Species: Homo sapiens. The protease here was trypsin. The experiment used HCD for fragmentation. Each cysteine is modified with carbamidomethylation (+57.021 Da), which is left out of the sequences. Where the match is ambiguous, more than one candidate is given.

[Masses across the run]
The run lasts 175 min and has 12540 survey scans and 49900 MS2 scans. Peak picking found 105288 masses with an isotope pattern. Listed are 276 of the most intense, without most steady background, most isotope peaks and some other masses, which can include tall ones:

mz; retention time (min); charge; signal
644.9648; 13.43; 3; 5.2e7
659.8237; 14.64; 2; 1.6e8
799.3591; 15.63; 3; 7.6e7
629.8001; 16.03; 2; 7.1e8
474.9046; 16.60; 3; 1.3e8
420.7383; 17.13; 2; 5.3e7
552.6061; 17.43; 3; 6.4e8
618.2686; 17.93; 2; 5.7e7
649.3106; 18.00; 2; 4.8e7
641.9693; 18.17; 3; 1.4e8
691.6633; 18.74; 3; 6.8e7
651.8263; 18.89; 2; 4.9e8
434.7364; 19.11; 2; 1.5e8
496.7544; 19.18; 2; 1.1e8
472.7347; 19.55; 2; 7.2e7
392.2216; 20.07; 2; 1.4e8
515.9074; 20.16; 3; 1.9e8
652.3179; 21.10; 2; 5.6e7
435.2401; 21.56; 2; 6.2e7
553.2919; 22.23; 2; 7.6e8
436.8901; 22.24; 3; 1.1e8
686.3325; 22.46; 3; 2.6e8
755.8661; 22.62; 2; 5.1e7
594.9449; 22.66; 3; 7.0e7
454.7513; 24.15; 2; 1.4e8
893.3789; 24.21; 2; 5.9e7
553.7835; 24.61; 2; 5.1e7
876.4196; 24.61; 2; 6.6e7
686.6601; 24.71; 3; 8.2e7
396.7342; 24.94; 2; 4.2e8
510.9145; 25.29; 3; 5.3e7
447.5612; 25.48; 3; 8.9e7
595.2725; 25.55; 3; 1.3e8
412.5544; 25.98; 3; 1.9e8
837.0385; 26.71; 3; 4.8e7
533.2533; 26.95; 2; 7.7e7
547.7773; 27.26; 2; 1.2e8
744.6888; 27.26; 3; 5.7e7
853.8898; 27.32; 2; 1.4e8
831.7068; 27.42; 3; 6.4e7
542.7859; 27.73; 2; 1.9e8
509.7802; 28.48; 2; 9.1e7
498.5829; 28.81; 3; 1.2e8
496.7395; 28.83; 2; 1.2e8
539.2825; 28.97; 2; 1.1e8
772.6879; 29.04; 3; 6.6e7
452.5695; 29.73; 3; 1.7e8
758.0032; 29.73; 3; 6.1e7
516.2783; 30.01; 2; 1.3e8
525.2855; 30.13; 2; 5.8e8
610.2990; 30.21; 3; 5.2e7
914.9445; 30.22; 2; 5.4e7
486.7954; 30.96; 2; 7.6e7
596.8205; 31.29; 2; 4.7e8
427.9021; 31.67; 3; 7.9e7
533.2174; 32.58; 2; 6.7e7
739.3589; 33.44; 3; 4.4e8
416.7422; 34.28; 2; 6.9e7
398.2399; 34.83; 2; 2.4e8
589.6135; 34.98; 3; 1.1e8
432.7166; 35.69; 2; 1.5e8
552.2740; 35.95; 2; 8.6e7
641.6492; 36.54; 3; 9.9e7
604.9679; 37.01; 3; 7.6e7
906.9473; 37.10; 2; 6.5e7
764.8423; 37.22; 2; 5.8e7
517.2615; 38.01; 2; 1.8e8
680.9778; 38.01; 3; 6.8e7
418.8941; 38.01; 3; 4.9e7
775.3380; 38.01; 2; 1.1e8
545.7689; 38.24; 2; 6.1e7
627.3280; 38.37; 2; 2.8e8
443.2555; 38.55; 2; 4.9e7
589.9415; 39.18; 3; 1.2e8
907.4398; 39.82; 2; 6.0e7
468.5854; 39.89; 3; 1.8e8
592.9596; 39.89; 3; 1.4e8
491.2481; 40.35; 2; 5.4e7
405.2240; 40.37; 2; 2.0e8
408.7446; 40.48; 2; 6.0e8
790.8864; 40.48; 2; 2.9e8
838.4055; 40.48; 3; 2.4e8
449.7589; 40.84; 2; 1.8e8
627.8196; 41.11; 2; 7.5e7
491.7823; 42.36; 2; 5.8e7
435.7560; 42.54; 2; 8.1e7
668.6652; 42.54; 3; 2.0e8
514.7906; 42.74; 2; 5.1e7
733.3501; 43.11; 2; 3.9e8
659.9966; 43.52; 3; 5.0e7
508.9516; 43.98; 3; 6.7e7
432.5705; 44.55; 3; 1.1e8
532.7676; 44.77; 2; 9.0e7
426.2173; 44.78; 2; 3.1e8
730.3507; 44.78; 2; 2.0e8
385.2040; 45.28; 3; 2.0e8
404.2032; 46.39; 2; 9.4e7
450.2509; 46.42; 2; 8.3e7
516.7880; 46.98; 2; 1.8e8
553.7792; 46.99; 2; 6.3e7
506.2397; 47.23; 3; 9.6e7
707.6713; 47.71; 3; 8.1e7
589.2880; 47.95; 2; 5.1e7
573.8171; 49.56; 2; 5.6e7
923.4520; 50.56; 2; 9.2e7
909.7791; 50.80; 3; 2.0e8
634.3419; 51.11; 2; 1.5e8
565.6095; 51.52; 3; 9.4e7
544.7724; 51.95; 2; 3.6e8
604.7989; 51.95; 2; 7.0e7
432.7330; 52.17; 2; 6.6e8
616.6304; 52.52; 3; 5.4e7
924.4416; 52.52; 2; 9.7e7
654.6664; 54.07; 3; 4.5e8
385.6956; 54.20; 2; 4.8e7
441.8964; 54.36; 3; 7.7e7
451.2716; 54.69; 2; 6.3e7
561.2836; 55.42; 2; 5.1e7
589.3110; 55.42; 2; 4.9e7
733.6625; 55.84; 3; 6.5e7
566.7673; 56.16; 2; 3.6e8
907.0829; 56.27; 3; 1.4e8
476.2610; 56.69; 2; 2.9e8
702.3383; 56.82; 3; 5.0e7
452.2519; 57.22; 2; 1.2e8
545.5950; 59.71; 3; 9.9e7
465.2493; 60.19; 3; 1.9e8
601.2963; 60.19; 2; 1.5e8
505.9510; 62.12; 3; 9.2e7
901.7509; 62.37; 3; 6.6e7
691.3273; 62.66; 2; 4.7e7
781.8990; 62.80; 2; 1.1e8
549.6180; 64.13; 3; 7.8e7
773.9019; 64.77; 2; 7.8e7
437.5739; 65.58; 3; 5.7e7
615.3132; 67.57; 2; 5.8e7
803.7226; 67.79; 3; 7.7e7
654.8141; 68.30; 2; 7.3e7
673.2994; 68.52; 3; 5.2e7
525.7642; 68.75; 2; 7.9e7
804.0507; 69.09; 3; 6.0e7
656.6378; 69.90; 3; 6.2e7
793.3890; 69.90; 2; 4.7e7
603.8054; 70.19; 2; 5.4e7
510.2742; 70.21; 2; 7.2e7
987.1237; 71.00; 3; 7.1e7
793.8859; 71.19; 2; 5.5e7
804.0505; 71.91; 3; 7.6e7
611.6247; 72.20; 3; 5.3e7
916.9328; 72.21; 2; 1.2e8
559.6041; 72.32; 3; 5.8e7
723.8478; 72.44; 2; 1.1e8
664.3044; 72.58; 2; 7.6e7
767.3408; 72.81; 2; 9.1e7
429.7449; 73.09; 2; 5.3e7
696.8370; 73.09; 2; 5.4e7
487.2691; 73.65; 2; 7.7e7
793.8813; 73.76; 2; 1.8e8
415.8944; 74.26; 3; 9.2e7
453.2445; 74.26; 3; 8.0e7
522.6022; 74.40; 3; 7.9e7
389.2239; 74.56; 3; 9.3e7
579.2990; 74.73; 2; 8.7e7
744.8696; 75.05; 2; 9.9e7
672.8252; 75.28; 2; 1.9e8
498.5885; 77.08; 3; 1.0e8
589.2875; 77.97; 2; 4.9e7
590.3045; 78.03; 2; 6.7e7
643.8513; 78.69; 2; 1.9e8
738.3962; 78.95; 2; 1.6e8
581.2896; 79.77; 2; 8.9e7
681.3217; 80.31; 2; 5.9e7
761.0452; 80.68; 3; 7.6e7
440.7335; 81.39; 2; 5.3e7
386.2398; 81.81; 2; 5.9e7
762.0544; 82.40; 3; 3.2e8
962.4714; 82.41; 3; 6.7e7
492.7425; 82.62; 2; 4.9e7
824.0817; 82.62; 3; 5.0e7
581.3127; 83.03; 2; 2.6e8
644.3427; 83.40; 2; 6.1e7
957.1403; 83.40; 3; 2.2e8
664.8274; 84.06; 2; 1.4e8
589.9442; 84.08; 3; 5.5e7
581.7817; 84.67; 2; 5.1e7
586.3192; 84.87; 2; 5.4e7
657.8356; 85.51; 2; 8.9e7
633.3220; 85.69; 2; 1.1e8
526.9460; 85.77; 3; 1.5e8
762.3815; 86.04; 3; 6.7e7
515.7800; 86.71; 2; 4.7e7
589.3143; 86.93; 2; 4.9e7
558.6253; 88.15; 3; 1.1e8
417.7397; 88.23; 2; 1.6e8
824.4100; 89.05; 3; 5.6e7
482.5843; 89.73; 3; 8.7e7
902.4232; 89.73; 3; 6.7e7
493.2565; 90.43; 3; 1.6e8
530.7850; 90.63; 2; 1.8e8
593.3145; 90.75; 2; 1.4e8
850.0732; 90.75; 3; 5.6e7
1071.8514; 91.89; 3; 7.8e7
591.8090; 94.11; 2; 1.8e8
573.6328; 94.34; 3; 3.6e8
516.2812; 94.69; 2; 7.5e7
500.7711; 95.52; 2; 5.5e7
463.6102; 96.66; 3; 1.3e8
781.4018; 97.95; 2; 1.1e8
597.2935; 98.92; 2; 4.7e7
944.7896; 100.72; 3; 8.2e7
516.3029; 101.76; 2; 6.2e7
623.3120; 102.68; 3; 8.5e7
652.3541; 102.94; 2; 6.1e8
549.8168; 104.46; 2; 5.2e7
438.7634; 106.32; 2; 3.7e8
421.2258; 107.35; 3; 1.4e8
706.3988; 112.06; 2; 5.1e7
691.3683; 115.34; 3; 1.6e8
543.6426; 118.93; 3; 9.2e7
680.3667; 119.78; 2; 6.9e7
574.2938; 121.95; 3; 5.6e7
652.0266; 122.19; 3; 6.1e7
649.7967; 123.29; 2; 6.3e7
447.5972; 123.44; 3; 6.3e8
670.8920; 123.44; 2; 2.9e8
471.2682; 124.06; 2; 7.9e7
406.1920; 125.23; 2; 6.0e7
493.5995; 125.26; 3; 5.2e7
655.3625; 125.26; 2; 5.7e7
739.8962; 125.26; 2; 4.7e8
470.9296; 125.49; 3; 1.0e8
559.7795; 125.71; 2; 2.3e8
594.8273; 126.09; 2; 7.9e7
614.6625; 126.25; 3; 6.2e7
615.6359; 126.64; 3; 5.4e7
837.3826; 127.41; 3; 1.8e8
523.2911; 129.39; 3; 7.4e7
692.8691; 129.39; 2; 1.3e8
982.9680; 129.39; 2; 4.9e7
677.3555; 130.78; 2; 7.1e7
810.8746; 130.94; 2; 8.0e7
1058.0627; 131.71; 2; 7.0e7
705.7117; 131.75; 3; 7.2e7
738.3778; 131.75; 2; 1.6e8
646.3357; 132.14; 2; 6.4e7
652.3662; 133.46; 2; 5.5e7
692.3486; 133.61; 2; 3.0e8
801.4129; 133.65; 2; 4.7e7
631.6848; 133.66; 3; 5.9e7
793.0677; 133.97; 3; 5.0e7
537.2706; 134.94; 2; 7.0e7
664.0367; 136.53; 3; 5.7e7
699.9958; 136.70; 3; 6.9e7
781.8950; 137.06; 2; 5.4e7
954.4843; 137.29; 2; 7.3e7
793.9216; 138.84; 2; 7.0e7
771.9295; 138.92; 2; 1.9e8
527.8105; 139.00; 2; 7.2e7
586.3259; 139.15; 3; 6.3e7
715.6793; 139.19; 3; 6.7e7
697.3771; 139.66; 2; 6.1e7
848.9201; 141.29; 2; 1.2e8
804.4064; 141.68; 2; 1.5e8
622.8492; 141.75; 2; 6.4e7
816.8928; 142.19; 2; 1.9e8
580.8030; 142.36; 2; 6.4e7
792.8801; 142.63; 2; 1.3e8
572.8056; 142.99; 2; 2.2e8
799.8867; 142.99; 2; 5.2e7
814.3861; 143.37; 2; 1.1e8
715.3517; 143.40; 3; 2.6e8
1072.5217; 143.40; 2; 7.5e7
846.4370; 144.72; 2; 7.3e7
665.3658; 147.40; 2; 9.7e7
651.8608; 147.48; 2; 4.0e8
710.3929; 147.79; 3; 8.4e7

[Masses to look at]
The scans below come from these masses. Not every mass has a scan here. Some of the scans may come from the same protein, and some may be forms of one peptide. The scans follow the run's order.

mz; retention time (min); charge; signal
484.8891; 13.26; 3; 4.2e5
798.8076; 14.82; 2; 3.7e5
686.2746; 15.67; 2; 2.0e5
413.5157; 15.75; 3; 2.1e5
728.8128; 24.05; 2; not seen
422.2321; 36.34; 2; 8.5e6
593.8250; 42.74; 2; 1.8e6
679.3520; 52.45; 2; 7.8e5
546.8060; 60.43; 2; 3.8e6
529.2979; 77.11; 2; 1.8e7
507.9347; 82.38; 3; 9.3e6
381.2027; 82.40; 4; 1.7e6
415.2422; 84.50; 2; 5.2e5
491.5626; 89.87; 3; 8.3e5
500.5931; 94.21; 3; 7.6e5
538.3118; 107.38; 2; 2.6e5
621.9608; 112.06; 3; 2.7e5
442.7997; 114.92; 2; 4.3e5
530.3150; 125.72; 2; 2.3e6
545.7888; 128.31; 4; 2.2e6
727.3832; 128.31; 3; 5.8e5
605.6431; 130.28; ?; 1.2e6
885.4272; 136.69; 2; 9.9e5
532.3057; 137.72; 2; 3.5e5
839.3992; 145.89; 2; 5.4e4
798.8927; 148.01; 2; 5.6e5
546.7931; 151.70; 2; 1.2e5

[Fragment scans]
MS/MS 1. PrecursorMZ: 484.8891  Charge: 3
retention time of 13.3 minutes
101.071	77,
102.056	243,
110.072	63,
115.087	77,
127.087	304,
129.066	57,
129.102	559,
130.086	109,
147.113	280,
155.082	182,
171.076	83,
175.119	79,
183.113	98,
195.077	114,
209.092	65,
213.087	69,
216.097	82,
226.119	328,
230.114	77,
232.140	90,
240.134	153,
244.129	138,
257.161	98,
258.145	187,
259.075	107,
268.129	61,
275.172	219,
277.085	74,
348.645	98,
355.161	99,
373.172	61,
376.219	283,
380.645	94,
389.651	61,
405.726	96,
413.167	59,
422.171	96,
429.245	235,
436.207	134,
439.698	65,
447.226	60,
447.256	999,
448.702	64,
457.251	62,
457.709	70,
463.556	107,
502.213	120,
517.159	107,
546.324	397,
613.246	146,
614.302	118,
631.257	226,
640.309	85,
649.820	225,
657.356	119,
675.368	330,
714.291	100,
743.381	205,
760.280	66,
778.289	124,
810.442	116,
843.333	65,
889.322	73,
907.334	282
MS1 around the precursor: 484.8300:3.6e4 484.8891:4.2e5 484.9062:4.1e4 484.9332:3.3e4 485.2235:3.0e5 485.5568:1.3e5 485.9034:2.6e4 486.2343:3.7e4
Assignments:
147.113: y1 +K
275.172: y2 +Q
376.219: y3 +T
447.256: y4 +A
546.324: y5 +V
675.368: y6 +E
244.129: b2 +DK
373.172: b3 +E
502.213: b4 +E
631.257: b5 +E
778.289: b6 +M(+15.99)
389.651: b6++
907.334: b7 +E
129.102: y1-H2O
130.086: y1-NH3
257.161: y2-H2O
258.145: y2-NH3
429.245: y4-H2O
657.356: y6-H2O
226.119: b2-H2O
355.161: b3-H2O
613.246: b5-H2O
714.291: b6-CH4SO
760.280: b6-H2O
380.645: b6-H2O++
843.333: b7-CH4SO
889.322: b7-H2O
463.556: p-CH4SO+++
230.114: internal TQ
259.075: internal EM(+15.99)-H2O
277.085: internal EM(+15.99)
101.071: imm Q
102.056: imm E
ID: DKEEEM(+15.99)EVATQK (prob. 0.99)

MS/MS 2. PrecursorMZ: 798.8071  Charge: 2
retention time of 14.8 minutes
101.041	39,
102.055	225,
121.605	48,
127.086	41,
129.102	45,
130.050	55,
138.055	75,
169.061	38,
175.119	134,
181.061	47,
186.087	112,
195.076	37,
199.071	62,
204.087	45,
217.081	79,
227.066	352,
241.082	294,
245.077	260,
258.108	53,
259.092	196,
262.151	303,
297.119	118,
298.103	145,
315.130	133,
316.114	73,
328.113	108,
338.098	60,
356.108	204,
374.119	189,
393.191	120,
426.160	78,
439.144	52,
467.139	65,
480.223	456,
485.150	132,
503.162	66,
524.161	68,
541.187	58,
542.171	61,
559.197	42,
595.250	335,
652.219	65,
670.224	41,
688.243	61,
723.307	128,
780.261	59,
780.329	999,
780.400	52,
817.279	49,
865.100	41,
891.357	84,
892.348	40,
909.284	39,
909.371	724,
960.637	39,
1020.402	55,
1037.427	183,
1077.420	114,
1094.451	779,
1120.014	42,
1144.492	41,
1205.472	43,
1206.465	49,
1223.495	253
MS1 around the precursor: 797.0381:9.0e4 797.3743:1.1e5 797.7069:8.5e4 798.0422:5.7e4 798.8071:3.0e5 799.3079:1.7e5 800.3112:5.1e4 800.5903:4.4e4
Assignments:
175.119: y1 +R
262.151: y2 +S
393.191: y3 +M
480.223: y4 +S
595.250: y5 +D
723.307: y6 +Q
780.329: y7 +G
909.371: y8 +E
1037.427: y9 +Q
1094.451: y10 +G
1223.495: y11 +E
245.077: b2 +ED
374.119: b3 +E
503.162: b4 +E
688.243: b6 +GQ
817.279: b7 +E
891.357: y8-H2O
892.348: y8-NH3
1020.402: y9-NH3
1077.420: y10-NH3
1206.465: y11-NH3
227.066: b2-H2O
356.108: b3-H2O
485.150: b4-H2O
542.171: b5-H2O
670.224: b6-H2O
102.055: a1
217.081: a2
186.087: internal GQ
241.082: internal EE-H2O
258.108: internal QE
259.092: internal EE
297.119: internal EGQ-H2O
298.103: internal EEG-H2O
315.130: internal EGQ
316.114: internal EEG
ID: EDEEGQEGQDSMSR (prob. 0.99)

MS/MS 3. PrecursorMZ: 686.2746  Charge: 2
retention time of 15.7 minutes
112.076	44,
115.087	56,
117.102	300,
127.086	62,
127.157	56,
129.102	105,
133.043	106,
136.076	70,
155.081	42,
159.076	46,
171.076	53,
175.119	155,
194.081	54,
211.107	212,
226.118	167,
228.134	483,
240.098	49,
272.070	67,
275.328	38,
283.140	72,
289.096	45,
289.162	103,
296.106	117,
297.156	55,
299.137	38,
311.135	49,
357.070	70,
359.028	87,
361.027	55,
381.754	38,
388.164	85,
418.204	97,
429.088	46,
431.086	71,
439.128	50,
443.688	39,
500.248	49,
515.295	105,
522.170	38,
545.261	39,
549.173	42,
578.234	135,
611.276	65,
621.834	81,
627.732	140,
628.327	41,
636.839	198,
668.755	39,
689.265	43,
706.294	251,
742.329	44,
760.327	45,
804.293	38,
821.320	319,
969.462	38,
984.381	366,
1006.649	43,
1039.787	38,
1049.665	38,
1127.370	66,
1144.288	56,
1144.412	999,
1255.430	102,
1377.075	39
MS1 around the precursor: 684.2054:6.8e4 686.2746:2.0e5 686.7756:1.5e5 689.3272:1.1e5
Assignments:
175.119: y1 +R
289.162: y2 +N
418.204: y3 +E
578.234: y4 +C
706.294: y5 +Q
821.320: y6 +D
984.381: y7 +Y
1144.412: y8 +C
228.134: b2 +VQ
388.164: b3 +C
689.265: y5-NH3
804.293: y6-NH3
627.732: y9-H2O++
211.107: b2-NH3
289.096: internal QC
439.128: internal CYD
133.043: imm C(cam)
136.076: imm Y
ID: VQCYDQCENR (prob. 0.99)

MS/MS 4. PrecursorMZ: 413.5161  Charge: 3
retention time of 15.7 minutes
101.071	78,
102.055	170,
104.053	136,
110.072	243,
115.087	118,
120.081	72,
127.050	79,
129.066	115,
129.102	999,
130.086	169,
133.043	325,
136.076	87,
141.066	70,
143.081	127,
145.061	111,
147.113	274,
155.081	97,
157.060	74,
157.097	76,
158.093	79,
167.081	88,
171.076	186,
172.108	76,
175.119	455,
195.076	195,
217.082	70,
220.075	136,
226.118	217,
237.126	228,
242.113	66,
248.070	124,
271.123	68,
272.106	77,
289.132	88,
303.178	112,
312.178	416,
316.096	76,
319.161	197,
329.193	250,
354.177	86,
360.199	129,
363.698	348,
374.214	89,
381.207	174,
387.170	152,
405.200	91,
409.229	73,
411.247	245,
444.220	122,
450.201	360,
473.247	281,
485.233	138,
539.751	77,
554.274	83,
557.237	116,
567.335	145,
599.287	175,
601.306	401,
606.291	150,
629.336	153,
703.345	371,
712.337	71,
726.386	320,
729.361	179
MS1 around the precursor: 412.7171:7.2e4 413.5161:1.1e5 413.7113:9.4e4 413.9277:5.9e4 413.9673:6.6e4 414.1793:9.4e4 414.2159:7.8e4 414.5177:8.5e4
Assignments:
147.113: y1 +K
319.161: y3 +GD
450.201: y4 +M
606.291: y6 +GV
703.345: y7 +P
539.751: y10++ +SCK
248.070: b2 +CS
129.102: y1-H2O
130.086: y1-NH3
133.043: a1
220.075: a2
557.237: internal PGVMGD
104.053: imm M
ID: CSCKPGVMGDK (prob. 0.99)

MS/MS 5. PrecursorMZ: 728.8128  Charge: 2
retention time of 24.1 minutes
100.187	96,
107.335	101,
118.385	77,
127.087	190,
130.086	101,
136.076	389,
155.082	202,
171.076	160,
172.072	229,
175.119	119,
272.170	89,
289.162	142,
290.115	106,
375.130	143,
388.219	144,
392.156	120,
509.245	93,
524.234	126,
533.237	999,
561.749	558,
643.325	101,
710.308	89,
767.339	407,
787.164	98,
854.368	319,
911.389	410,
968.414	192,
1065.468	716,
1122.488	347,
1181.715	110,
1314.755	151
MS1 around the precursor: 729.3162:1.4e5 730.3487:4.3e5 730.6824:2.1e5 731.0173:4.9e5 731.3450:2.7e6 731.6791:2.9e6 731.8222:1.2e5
Assignments:
175.119: y1 +R
289.162: y3 +GG
509.245: y5 +GY
767.339: y9
854.368: y10 +S
911.389: y11 +G
968.414: y12 +G
1065.468: y13 +P
533.237: y13++
1122.488: y14 +G
561.749: y14++
172.072: b2 +GN
392.156: b4 +YG
524.234: y13-H2O++
375.130: b4-NH3
127.087: internal GP-CO
155.082: internal GP
136.076: imm Y
ID: GNYGPGGSGGSGGYGGR (prob. 0.99)

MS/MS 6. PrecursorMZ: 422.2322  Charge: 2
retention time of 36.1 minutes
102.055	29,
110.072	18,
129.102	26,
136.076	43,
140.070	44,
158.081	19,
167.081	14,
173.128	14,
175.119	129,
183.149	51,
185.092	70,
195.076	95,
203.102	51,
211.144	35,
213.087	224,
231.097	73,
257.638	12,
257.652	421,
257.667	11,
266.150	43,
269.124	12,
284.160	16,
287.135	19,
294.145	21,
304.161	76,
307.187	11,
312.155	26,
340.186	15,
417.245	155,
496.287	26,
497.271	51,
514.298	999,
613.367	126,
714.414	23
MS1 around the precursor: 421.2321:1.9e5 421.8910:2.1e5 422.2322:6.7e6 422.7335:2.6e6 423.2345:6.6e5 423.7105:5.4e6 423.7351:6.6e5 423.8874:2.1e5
Assignments:
175.119: y1 +R
304.161: y2 +E
417.245: y3 +L
514.298: y4 +P
257.652: y4++
613.367: y5 +V
307.187: y5++
714.414: y6 +T
231.097: b2 +ET
287.135: y2-NH3
496.287: y4-H2O
497.271: y4-NH3
213.087: b2-H2O
312.155: b3-H2O
102.055: a1
203.102: a2
183.149: internal PL-CO
211.144: internal PL
340.186: internal PLE
ID: ETVPLER (prob. 0.99)

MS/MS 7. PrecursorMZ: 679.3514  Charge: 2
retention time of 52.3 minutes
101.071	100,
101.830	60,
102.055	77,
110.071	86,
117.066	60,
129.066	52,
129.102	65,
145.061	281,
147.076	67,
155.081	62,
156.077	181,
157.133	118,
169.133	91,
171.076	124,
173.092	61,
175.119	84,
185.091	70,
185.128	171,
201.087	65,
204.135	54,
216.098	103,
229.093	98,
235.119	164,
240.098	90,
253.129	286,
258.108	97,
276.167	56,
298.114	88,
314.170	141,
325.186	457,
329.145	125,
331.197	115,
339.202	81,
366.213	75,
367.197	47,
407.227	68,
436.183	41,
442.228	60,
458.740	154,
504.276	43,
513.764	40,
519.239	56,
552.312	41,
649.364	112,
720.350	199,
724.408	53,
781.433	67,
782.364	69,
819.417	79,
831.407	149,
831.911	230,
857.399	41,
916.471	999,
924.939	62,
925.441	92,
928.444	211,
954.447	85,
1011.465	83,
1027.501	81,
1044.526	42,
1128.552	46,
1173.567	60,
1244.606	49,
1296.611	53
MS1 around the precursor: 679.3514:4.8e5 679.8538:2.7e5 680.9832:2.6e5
Assignments:
175.119: y1 +R
276.167: y2 +T
504.276: y4 +VE
720.350: y6 +SE
819.417: y7 +V
916.471: y8 +P
458.740: y8++
1044.526: y9 +Q
1173.567: y10 +E
1244.606: y11 +A
185.128: b2 +IA
314.170: b3 +E
442.228: b4 +Q
1027.501: y9-NH3
513.764: y9-H2O++
157.133: a2
325.186: internal QPV
329.145: internal AEQ
101.071: imm Q
102.055: imm E
ID: IAEQPVSEVETR (prob. 0.99)

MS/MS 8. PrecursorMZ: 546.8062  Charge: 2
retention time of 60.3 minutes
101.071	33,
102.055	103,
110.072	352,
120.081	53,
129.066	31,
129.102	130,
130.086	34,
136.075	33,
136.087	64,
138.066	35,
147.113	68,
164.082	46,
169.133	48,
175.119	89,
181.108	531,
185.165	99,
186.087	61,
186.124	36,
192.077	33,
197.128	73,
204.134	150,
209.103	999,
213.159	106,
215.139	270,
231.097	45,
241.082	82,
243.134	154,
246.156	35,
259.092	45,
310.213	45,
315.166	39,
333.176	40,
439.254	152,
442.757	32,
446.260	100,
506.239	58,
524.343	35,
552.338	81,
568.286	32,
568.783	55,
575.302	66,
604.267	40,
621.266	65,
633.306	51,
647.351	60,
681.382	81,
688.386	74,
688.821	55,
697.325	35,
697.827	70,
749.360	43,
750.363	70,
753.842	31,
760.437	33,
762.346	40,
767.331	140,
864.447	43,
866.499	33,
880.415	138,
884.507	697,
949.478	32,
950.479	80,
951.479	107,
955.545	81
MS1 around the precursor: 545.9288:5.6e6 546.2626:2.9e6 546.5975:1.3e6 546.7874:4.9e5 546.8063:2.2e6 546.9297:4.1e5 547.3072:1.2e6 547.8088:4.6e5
Assignments:
147.113: y1 +K
204.134: y2 +G
333.176: y3 +E
446.260: y4 +L
575.302: y5 +E
688.386: y6 +L
884.507: y8 +PV
442.757: y8++
955.545: y9 +A
209.103: b2 +HA
647.351: b6
760.437: b7 +L
129.102: y1-H2O
130.086: y1-NH3
186.124: y2-H2O
315.166: y3-H2O
866.499: y8-H2O
181.108: a2
169.133: internal PV-CO
185.165: internal VL-CO
197.128: internal PV
213.159: internal VL
310.213: internal PVL
439.254: internal PVLE
552.338: internal PVLEL
681.382: internal PVLELE
102.055: imm E
110.072: imm H
ID: HAPVLELEGK (prob. 0.99)
Likely interfering peptide: LEEEGQSLKDEMAR/3 at m/z 545.59, with y1 175.119, b2 243.134, y2 246.156, y4 506.239, y5 621.266, y6 749.360, y8 949.478

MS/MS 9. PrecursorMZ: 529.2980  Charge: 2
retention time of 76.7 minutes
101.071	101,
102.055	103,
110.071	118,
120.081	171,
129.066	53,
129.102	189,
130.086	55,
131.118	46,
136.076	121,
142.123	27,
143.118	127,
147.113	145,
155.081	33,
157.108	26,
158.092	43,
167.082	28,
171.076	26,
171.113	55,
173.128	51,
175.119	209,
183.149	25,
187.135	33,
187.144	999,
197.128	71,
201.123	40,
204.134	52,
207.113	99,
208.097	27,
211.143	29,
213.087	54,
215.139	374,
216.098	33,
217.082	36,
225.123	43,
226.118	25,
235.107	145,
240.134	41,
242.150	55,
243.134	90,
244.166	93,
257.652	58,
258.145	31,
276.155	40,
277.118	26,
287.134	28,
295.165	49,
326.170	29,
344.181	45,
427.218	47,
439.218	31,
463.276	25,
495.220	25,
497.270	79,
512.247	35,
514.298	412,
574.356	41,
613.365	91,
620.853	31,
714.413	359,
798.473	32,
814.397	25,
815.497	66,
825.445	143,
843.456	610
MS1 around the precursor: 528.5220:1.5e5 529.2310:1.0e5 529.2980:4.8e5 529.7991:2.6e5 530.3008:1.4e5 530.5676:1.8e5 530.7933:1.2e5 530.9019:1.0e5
Compared with scan 6, the neutral mass is about 214.13 Da heavier. Recurring here: scan 6's y1, y4, y4++, y5 and y6.
Assignments:
175.119: y1 +R
514.298: y4 +PLE
257.652: y4++
613.365: y5 +V
714.413: y6 +T
843.456: y7 +E
215.139: b2 +TL
344.181: b3 +E
157.108: y1-H2O
158.092: y1-NH3
287.134: y2-NH3
497.270: y4-NH3
825.445: y7-H2O
197.128: b2-H2O
326.170: b3-H2O
427.218: b4-H2O
187.144: a2
173.128: internal TV-CO
183.149: internal PL-CO
201.123: internal TV
211.143: internal PL
225.123: internal LE-H2O
243.134: internal LE
102.055: imm E
ID: TLETVPLER (prob. 0.99)

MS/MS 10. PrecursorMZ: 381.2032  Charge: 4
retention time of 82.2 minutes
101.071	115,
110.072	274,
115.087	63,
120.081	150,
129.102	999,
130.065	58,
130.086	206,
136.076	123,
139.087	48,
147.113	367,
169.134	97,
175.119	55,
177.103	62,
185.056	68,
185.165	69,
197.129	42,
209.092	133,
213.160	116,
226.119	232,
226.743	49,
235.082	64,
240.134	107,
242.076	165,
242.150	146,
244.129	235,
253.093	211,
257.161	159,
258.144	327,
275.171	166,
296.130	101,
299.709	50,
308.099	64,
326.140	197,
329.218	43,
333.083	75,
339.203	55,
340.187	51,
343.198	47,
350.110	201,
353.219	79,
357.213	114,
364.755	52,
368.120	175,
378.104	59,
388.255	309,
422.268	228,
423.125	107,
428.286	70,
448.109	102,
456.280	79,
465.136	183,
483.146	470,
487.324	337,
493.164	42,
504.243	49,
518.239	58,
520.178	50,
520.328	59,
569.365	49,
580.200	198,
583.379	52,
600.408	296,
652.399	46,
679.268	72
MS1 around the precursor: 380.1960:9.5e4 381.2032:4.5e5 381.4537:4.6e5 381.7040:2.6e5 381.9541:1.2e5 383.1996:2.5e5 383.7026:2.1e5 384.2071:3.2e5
Assignments:
147.113: y1 +K
275.171: y2 +Q
388.255: y3 +L
487.324: y4 +V
600.408: y5 +I
364.755: y6++ +K
422.268: y7++ +D
520.328: y9++ +PV
368.120: b3 +DDH
483.146: b4 +D
242.076: b4++
580.200: b5 +P
679.268: b6 +V
518.239: b9++ +DKI
129.102: y1-H2O
130.086: y1-NH3
257.161: y2-H2O
258.144: y2-NH3
583.379: y5-NH3
350.110: b3-H2O
465.136: b4-H2O
169.134: internal PV-CO
185.165: internal IV-CO
197.129: internal PV
213.160: internal IV
242.150: internal LQ
244.129: internal DK
253.093: internal DH
343.198: internal VDK
357.213: internal DKI
456.280: internal VDKI
652.399: internal PVDKIV
101.071: imm Q
110.072: imm H
ID: DDHDPVDKIVLQK (prob. 0.98)

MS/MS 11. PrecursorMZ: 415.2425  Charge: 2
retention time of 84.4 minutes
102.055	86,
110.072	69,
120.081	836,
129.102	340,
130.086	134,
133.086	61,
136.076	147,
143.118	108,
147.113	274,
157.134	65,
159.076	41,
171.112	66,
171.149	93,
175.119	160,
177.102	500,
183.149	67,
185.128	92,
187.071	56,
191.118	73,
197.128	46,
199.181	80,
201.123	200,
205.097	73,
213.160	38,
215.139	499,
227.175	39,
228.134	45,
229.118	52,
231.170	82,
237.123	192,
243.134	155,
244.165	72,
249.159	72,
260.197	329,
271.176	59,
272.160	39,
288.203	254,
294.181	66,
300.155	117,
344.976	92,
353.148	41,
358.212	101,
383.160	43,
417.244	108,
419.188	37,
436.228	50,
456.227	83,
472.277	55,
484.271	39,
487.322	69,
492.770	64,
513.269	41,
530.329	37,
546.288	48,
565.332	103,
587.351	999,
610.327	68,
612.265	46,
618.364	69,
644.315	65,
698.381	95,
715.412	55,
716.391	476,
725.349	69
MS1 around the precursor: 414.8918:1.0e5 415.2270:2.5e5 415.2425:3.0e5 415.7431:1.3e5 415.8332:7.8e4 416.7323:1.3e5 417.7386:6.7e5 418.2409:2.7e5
Assignments:
175.119: y1 +R
288.203: y2 +L
417.244: y3 +E
530.329: y4 +L
587.351: y5 +G
294.181: y5++
716.391: y6 +E
243.134: b2 +LE
300.155: b3 +G
271.176: y2-NH3
698.381: y6-H2O
215.139: a2
272.160: a3
102.055: imm E
ID: LEGLELR (prob. 0.99)

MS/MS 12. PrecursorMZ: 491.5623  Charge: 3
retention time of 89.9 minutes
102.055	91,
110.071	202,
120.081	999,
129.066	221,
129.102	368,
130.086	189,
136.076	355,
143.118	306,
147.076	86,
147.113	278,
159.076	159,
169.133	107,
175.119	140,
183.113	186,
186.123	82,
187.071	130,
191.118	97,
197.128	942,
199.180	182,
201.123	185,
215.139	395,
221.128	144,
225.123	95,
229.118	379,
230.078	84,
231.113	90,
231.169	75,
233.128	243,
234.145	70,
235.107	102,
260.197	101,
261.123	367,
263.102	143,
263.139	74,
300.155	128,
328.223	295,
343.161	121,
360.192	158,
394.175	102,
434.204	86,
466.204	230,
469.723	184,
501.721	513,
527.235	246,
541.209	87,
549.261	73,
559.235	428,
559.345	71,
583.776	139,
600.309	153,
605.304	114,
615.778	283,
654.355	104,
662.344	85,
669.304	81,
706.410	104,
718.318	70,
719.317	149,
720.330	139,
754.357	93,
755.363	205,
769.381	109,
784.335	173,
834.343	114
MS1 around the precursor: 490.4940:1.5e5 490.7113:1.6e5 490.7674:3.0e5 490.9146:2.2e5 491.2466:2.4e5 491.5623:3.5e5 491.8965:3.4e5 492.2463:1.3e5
Assignments:
147.113: y1 +K
234.145: y2 +S
394.175: y3 +C
541.209: y4 +M(+15.99)
669.304: y5 +K
784.335: y6 +D
466.204: y7++ +F
501.721: y8++ +A
559.235: y9++ +D
615.778: y10++ +L
129.102: y1-H2O
130.086: y1-NH3
605.304: y5-CH4SO
720.330: y6-CH4SO
434.204: y7-CH4SO++
469.723: y8-CH4SO++
527.235: y9-CH4SO++
583.776: y10-CH4SO++
225.123: b2-H2O
102.055: a1
215.139: a2
328.223: a3
300.155: internal LDA
120.081: imm F
ID: EILDAFDKM(+15.99)CSK (prob. 0.99)

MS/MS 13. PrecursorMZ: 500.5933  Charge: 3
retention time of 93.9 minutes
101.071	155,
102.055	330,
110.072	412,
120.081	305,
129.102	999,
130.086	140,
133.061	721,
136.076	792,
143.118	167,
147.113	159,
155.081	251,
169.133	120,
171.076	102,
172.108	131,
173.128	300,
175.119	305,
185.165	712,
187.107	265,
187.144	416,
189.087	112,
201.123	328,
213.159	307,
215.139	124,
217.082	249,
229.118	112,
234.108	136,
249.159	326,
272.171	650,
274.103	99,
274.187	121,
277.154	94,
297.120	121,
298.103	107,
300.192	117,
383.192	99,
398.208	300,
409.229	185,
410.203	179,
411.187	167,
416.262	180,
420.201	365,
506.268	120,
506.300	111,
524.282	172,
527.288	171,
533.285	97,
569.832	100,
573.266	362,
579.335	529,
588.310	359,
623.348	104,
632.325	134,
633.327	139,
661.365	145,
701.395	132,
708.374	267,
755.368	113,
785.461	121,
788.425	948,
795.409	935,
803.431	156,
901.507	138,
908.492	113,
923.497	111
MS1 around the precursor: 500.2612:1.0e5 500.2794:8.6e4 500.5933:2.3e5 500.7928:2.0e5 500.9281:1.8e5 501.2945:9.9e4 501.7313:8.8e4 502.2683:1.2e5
Assignments:
175.119: y1 +R
272.171: y2 +P
409.229: y3 +H
579.335: y5 +GL
708.374: y6 +E
795.409: y7 +S
398.208: y7++
908.492: y8 +I
297.120: b3-H2O
298.103: b3-NH3
410.203: b4-H2O
411.187: b4-NH3
573.266: b5-H2O
101.071: a1
172.108: a2
274.103: internal SEG
102.055: imm E
110.072: imm H
136.076: imm Y
ID: QADLYISEGLHPR at M+1 (prob. 0.90)
Likely interfering peptide: VLSIGDGIAR/2 at m/z 500.79, with b2 213.159, b3 300.192, y4 416.262, y6 588.310, y7 701.395, y8 788.425, y9 901.507

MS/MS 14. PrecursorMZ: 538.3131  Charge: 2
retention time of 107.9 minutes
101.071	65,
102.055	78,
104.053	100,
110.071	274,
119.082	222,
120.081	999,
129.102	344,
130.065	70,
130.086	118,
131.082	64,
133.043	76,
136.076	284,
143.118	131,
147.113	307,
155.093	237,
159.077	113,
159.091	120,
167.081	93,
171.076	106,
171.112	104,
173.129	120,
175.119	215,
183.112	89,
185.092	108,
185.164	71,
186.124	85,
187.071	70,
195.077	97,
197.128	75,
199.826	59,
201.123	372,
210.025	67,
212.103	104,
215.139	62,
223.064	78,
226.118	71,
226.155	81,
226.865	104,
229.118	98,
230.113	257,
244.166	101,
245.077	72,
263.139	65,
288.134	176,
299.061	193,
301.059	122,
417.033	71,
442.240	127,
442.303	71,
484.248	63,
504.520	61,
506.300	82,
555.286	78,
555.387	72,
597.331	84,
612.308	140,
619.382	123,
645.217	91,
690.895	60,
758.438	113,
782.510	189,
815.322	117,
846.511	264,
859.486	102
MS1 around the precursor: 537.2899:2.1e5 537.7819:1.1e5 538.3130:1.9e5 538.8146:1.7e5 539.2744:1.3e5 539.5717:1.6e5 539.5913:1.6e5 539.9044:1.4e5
Assignments:
147.113: y1 +K
506.300: y4 +M(+15.99)VL
619.382: y5 +I
846.511: y7 +NI
230.113: b2 +TQ
129.102: y1-H2O
130.086: y1-NH3
442.303: y4-CH4SO
555.387: y5-CH4SO
782.510: y7-CH4SO
212.103: b2-H2O
101.071: imm Q
104.053: imm M
ID: TQNIIM(+15.99)VLK (prob. 0.99)

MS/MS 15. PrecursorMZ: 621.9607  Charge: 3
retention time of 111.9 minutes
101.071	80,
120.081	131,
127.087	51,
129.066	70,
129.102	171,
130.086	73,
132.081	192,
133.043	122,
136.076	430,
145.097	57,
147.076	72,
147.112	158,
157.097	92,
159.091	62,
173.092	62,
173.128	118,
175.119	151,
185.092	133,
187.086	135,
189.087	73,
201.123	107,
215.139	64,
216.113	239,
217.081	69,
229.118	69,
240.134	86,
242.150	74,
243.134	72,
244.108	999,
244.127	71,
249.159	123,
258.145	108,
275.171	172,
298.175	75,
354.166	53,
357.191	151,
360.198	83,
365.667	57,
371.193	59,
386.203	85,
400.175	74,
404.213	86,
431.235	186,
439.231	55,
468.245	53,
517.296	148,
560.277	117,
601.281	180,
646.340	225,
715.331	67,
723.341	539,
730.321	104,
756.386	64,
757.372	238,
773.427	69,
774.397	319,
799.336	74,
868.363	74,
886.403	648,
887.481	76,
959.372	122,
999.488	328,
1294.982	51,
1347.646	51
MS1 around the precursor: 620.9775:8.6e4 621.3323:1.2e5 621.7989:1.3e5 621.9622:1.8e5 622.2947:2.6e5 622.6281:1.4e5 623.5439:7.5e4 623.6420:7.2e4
Assignments:
147.112: y1 +K
275.171: y2 +Q
404.213: y3 +E
517.296: y4 +L
646.340: y5 +E
774.397: y6 +Q
887.481: y7 +I
185.092: b2 +SP
298.175: b3 +I
601.281: b6 +STD
730.321: b7 +E
129.102: y1-H2O
130.086: y1-NH3
258.145: y2-NH3
386.203: y3-H2O
756.386: y6-H2O
757.372: y6-NH3
468.245: b5-H2O
959.372: b9-H2O
157.097: a2
371.193: internal IQE
101.071: imm Q
133.043: imm C(cam)
ID: SPISTDECSIQELEQK (prob. 0.99)
Likely interfering peptide: GWLYYEAGQR/2 at m/z 621.80, with y1 175.119, b2 244.108, b3 357.191, y3 360.198, y4 431.235, y5 560.277, y6 723.341, y7 886.403, y8 999.488

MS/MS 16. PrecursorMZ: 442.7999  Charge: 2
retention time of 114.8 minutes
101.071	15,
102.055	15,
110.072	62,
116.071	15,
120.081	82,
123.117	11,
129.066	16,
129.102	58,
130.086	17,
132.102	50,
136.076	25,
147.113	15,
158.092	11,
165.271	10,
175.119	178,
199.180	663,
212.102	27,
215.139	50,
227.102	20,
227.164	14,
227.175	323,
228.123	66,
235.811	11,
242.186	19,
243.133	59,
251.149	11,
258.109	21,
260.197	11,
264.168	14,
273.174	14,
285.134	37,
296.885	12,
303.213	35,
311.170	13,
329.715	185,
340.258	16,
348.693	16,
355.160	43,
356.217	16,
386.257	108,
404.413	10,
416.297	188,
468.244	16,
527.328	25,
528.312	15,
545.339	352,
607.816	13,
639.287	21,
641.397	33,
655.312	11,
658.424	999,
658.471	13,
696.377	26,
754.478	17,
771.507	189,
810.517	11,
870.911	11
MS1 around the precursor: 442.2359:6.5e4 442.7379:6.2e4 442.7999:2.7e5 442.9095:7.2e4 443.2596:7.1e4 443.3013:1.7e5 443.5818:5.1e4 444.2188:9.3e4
Assignments:
147.113: y1 +K
260.197: y2 +L
416.297: y3 +R
545.339: y4 +E
273.174: y4++
658.424: y5 +L
329.715: y5++
771.507: y6 +L
386.257: y6++
227.175: b2 +LL
340.258: b3 +L
129.102: y1-H2O
130.086: y1-NH3
242.186: y2-H2O
527.328: y4-H2O
528.312: y4-NH3
264.168: y4-H2O++
641.397: y5-NH3
754.478: y6-NH3
199.180: a2
215.139: internal LE-CO
243.133: internal LE
356.217: internal LLE
102.055: imm E
ID: LLLERLK (prob. 0.99)

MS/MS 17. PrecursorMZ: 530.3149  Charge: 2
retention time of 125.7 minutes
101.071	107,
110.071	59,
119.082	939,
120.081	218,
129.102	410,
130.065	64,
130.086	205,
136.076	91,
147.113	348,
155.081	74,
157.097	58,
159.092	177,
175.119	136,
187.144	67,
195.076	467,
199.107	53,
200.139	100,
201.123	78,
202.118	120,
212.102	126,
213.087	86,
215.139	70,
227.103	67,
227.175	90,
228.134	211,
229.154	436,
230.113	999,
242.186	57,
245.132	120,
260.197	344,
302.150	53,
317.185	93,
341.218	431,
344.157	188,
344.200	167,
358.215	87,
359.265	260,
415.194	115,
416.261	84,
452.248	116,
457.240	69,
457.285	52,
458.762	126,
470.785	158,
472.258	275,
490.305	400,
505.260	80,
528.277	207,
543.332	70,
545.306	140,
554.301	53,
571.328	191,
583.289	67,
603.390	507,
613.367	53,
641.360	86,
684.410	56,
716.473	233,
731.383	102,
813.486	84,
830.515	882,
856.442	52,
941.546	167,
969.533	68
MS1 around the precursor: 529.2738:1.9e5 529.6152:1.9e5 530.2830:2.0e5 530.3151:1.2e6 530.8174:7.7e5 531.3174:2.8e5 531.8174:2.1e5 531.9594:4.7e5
Relative to scan 14, the neutral mass is about 16.00 Da lighter. Shared peaks include scan 14's b2 and y1. Shifted by that mass: scan 14's y4 to 490.305, y5 to 603.390, y7 to 830.515.
Assignments:
147.113: y1 +K
260.197: y2 +L
359.265: y3 +V
490.305: y4 +M
603.390: y5 +I
716.473: y6 +I
830.515: y7 +N
230.113: b2 +TQ
344.157: b3 +N
457.240: b4 +I
129.102: y1-H2O
130.086: y1-NH3
242.186: y2-H2O
813.486: y7-NH3
941.546: y8-NH3
212.102: b2-H2O
213.087: b2-NH3
202.118: a2
200.139: internal NI-CO
227.175: internal II
228.134: internal NI
245.132: internal IM
341.218: internal NII
344.200: internal IMV
358.215: internal IIM
457.285: internal IIMV
472.258: internal NIIM
101.071: imm Q
ID: TQNIIMVLK (prob. 0.99)

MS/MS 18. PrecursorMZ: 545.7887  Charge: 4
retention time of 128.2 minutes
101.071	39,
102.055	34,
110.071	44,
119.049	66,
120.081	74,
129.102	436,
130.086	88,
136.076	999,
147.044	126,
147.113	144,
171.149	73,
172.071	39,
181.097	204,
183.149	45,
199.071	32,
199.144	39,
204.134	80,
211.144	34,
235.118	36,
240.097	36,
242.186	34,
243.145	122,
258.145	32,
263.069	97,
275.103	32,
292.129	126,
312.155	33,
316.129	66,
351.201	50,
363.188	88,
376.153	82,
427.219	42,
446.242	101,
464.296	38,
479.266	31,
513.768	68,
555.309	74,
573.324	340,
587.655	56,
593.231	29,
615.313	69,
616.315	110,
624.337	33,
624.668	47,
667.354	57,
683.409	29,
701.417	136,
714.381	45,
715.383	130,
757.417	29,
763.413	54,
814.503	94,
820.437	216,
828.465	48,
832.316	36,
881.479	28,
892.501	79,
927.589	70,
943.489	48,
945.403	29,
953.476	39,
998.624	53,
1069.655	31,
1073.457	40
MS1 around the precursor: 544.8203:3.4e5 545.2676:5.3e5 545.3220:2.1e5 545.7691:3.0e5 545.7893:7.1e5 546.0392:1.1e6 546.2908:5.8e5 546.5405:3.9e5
Assignments:
147.113: y1 +K
363.188: y3 +SE
573.324: y5 +PI
701.417: y6 +K
814.503: y7 +L
927.589: y8 +L
464.296: y8++
998.624: y9 +A
1069.655: y10 +A
555.309: y15+++
587.655: y16+++ +P
292.129: b2 +YQ
129.102: y1-H2O
130.086: y1-NH3
258.145: y2-H2O
683.409: y6-H2O
275.103: b2-NH3
183.149: internal PI-CO
211.144: internal PI
235.118: internal PH
242.186: internal LK
427.219: internal PISE
593.231: internal PHEND
101.071: imm Q
102.055: imm E
110.071: imm H
136.076: imm Y
ID: YQQPHENDVAALLKPISEK (prob. 0.99)

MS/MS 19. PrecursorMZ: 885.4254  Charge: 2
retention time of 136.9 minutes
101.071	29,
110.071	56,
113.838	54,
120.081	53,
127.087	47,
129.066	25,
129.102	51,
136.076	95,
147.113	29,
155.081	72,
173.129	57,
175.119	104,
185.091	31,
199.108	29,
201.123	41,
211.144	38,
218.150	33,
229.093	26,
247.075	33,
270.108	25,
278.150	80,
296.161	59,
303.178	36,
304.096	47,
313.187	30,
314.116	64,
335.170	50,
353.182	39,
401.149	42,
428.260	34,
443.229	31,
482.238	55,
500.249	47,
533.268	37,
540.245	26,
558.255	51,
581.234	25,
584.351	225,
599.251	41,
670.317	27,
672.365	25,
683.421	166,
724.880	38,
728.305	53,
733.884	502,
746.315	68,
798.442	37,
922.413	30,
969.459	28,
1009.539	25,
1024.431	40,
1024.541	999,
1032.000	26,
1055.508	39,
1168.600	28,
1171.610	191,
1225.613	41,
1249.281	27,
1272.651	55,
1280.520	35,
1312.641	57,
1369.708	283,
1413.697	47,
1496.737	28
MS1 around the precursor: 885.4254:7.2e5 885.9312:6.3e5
Assignments:
175.119: y1 +R
303.178: y2 +Q
584.351: y5 +PAL
683.421: y6 +V
798.442: y7 +D
1024.541: y9 +PE
1171.610: y10 +F
1272.651: y11 +T
1369.708: y12 +P
733.884: y13++ +P
247.075: b2 +DM
304.096: b3 +G
401.149: b4 +P
599.251: b6 +PT
746.315: b7 +F
724.880: y13-H2O++
581.234: b6-H2O
728.305: b7-H2O
127.087: internal GP-CO
155.081: internal GP
199.108: internal PT
278.150: internal PPT-H2O
296.161: internal PPT
313.187: internal ALQ
353.182: internal GPPT
443.229: internal PPTF
101.071: imm Q
120.081: imm F
ID: DMGPPTFPEDVPALQR (prob. 0.99)

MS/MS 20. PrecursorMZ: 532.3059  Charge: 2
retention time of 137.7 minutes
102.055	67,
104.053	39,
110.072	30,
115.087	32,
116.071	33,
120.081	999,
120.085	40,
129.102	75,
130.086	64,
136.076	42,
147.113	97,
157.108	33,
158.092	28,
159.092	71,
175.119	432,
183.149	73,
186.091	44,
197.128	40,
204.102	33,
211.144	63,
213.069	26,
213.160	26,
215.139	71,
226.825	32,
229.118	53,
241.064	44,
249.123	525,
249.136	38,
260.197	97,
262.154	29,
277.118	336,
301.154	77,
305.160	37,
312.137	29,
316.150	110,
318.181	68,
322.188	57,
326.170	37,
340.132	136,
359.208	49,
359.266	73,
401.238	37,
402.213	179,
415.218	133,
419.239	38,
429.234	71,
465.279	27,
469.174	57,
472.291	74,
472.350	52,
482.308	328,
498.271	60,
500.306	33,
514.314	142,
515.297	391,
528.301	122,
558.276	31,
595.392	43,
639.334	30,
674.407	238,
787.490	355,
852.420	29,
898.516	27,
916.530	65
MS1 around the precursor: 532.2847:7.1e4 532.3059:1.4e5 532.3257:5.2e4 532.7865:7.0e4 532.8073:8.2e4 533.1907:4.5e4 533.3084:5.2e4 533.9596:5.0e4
Assignments:
147.113: y1 +K
260.197: y2 +I
359.266: y3 +V
472.350: y4 +I
674.407: y6 +SD
787.490: y7 +I
916.530: y8 +E
277.118: b2 +FE
129.102: y1-H2O
130.086: y1-NH3
898.516: y8-H2O
249.123: a2
213.160: internal IV
229.118: internal DI
316.150: internal ISD
415.218: internal SDIV
429.234: internal ISDI
102.055: imm E
120.081: imm F
ID: FEISDIVIK (prob. 0.99)

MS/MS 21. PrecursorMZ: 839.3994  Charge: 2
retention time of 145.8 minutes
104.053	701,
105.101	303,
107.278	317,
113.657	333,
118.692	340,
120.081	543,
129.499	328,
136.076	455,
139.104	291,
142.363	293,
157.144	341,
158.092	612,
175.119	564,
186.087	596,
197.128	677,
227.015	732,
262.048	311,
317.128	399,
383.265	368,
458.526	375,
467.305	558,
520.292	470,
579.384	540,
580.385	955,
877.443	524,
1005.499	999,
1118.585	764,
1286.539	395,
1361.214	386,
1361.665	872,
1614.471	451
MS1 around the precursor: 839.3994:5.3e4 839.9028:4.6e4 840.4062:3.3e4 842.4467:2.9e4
Assignments:
175.119: y1 +R
520.292: y4 +MTI
877.443: y7 +DEL
1005.499: y8 +Q
1118.585: y9 +L
1361.665: y11 +NE
186.087: b2 +NA
317.128: b3 +M
158.092: a2
104.053: imm M
ID: NAMNELQDELMTIR (prob. 0.99)

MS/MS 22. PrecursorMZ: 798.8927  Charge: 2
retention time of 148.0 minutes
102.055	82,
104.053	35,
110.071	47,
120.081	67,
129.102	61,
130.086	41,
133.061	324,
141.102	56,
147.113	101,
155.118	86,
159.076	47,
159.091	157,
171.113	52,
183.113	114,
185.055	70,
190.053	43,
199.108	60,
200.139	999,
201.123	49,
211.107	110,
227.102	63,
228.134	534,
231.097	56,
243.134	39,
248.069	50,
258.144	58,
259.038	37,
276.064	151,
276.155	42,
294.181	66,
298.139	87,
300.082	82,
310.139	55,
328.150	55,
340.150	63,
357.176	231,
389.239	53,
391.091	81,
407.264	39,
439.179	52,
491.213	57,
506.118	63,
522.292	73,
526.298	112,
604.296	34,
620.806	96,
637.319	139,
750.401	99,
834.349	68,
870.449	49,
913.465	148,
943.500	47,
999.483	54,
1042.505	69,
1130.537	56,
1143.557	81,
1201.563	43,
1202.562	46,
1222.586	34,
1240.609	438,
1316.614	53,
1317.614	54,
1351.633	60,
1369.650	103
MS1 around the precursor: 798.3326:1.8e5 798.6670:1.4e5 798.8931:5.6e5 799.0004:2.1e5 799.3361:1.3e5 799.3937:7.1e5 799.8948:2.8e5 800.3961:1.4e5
Assignments:
147.113: y1 +K
294.181: y2 +F
407.264: y3 +L
522.292: y4 +D
637.319: y5 +D
750.401: y6 +I
913.465: y7 +Y
1042.505: y8 +E
1143.557: y9 +T
1240.609: y10 +P
620.806: y10++
1369.650: y11 +E
228.134: b2 +NI
357.176: b3 +E
129.102: y1-H2O
130.086: y1-NH3
1351.633: y11-H2O
211.107: b2-NH3
340.150: b3-NH3
200.139: a2
171.113: internal PT-CO
199.108: internal PT
227.102: internal EP
231.097: internal TE
243.134: internal IE
310.139: internal EPT-H2O
328.150: internal EPT
491.213: internal PTEY
604.296: internal PTEYI
102.055: imm E
120.081: imm F
ID: NIEPTEYIDDLFK (prob. 0.99)

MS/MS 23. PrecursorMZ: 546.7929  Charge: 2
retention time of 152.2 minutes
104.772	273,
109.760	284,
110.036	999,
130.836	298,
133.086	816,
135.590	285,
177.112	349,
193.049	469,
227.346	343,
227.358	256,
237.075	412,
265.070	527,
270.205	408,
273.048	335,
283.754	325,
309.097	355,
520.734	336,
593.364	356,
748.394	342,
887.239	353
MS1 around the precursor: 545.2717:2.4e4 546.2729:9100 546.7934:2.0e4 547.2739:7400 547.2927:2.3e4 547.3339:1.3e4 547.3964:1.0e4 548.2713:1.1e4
Assignments: none made
ID: unassigned

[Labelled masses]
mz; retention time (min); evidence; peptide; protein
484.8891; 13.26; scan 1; DKEEEM(+15.99)EVATQK; CDC42BPB
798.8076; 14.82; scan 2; EDEEGQEGQDSMSR; UNC13A
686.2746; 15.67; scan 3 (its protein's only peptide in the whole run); VQCYDQCENR; ENC1 (rests on one peptide)
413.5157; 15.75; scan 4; CSCKPGVMGDK; LAMC1
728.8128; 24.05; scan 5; GNYGPGGSGGSGGYGGR; HNRNPA2B1
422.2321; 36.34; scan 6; ETVPLER; HNRNPA2B1
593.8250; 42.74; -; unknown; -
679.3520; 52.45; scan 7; IAEQPVSEVETR; NDUFS6
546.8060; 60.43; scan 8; HAPVLELEGK; CAP2
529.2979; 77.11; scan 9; TLETVPLER; HNRNPA2B1
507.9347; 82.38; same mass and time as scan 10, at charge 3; DDHDPVDKIVLQK; HNRNPA2B1
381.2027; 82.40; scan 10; DDHDPVDKIVLQK; HNRNPA2B1
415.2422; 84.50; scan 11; LEGLELR; LZTS1
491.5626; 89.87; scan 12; EILDAFDKM(+15.99)CSK; PSAP
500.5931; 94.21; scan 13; QADLYISEGLHPR at M+1; -
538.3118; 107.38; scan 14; TQNIIM(+15.99)VLK; UNC13A
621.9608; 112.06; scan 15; SPISTDECSIQELEQK; LZTS1
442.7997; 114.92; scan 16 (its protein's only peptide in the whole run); LLLERLK; RDH12 (or a close relative) (rests on one peptide)
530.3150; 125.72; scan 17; TQNIIMVLK; UNC13A
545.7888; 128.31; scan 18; YQQPHENDVAALLKPISEK; CAP2
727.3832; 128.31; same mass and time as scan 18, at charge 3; YQQPHENDVAALLKPISEK; CAP2
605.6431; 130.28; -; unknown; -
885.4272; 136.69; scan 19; DMGPPTFPEDVPALQR; LZTS1
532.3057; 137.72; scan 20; FEISDIVIK; FARSB
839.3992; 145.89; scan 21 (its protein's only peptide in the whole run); NAMNELQDELMTIR; EVI5 (rests on one peptide)
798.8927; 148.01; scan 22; NIEPTEYIDDLFK; RAPGEF2 (or a close relative)
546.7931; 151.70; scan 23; unknown; -

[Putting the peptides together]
- Scans 2, 14 and 17: 2 peptides of Protein unc-13 homolog A (UNC13A, Q9UPW8). These scans cover residues 433-446 and 620-628 of its 1703 residues.
- Scans 5, 6, 9 and 10: 4 peptides of Heterogeneous nuclear ribonucleoproteins A2/B1 (HNRNPA2B1, P22626). These scans cover residues 4-12, 161-173 and 334-350 of its 353 residues.
- Scans 8 and 18: 2 peptides of Adenylyl cyclase-associated protein 2 (CAP2, P40123). These scans cover residues 95-113 and 321-330 of its 477 residues.
- Scans 11, 15 and 19: 3 peptides of Leucine zipper putative tumor suppressor 1 (LZTS1, Q9Y250). These scans cover residues 254-269, 426-432 and 487-502 of its 596 residues.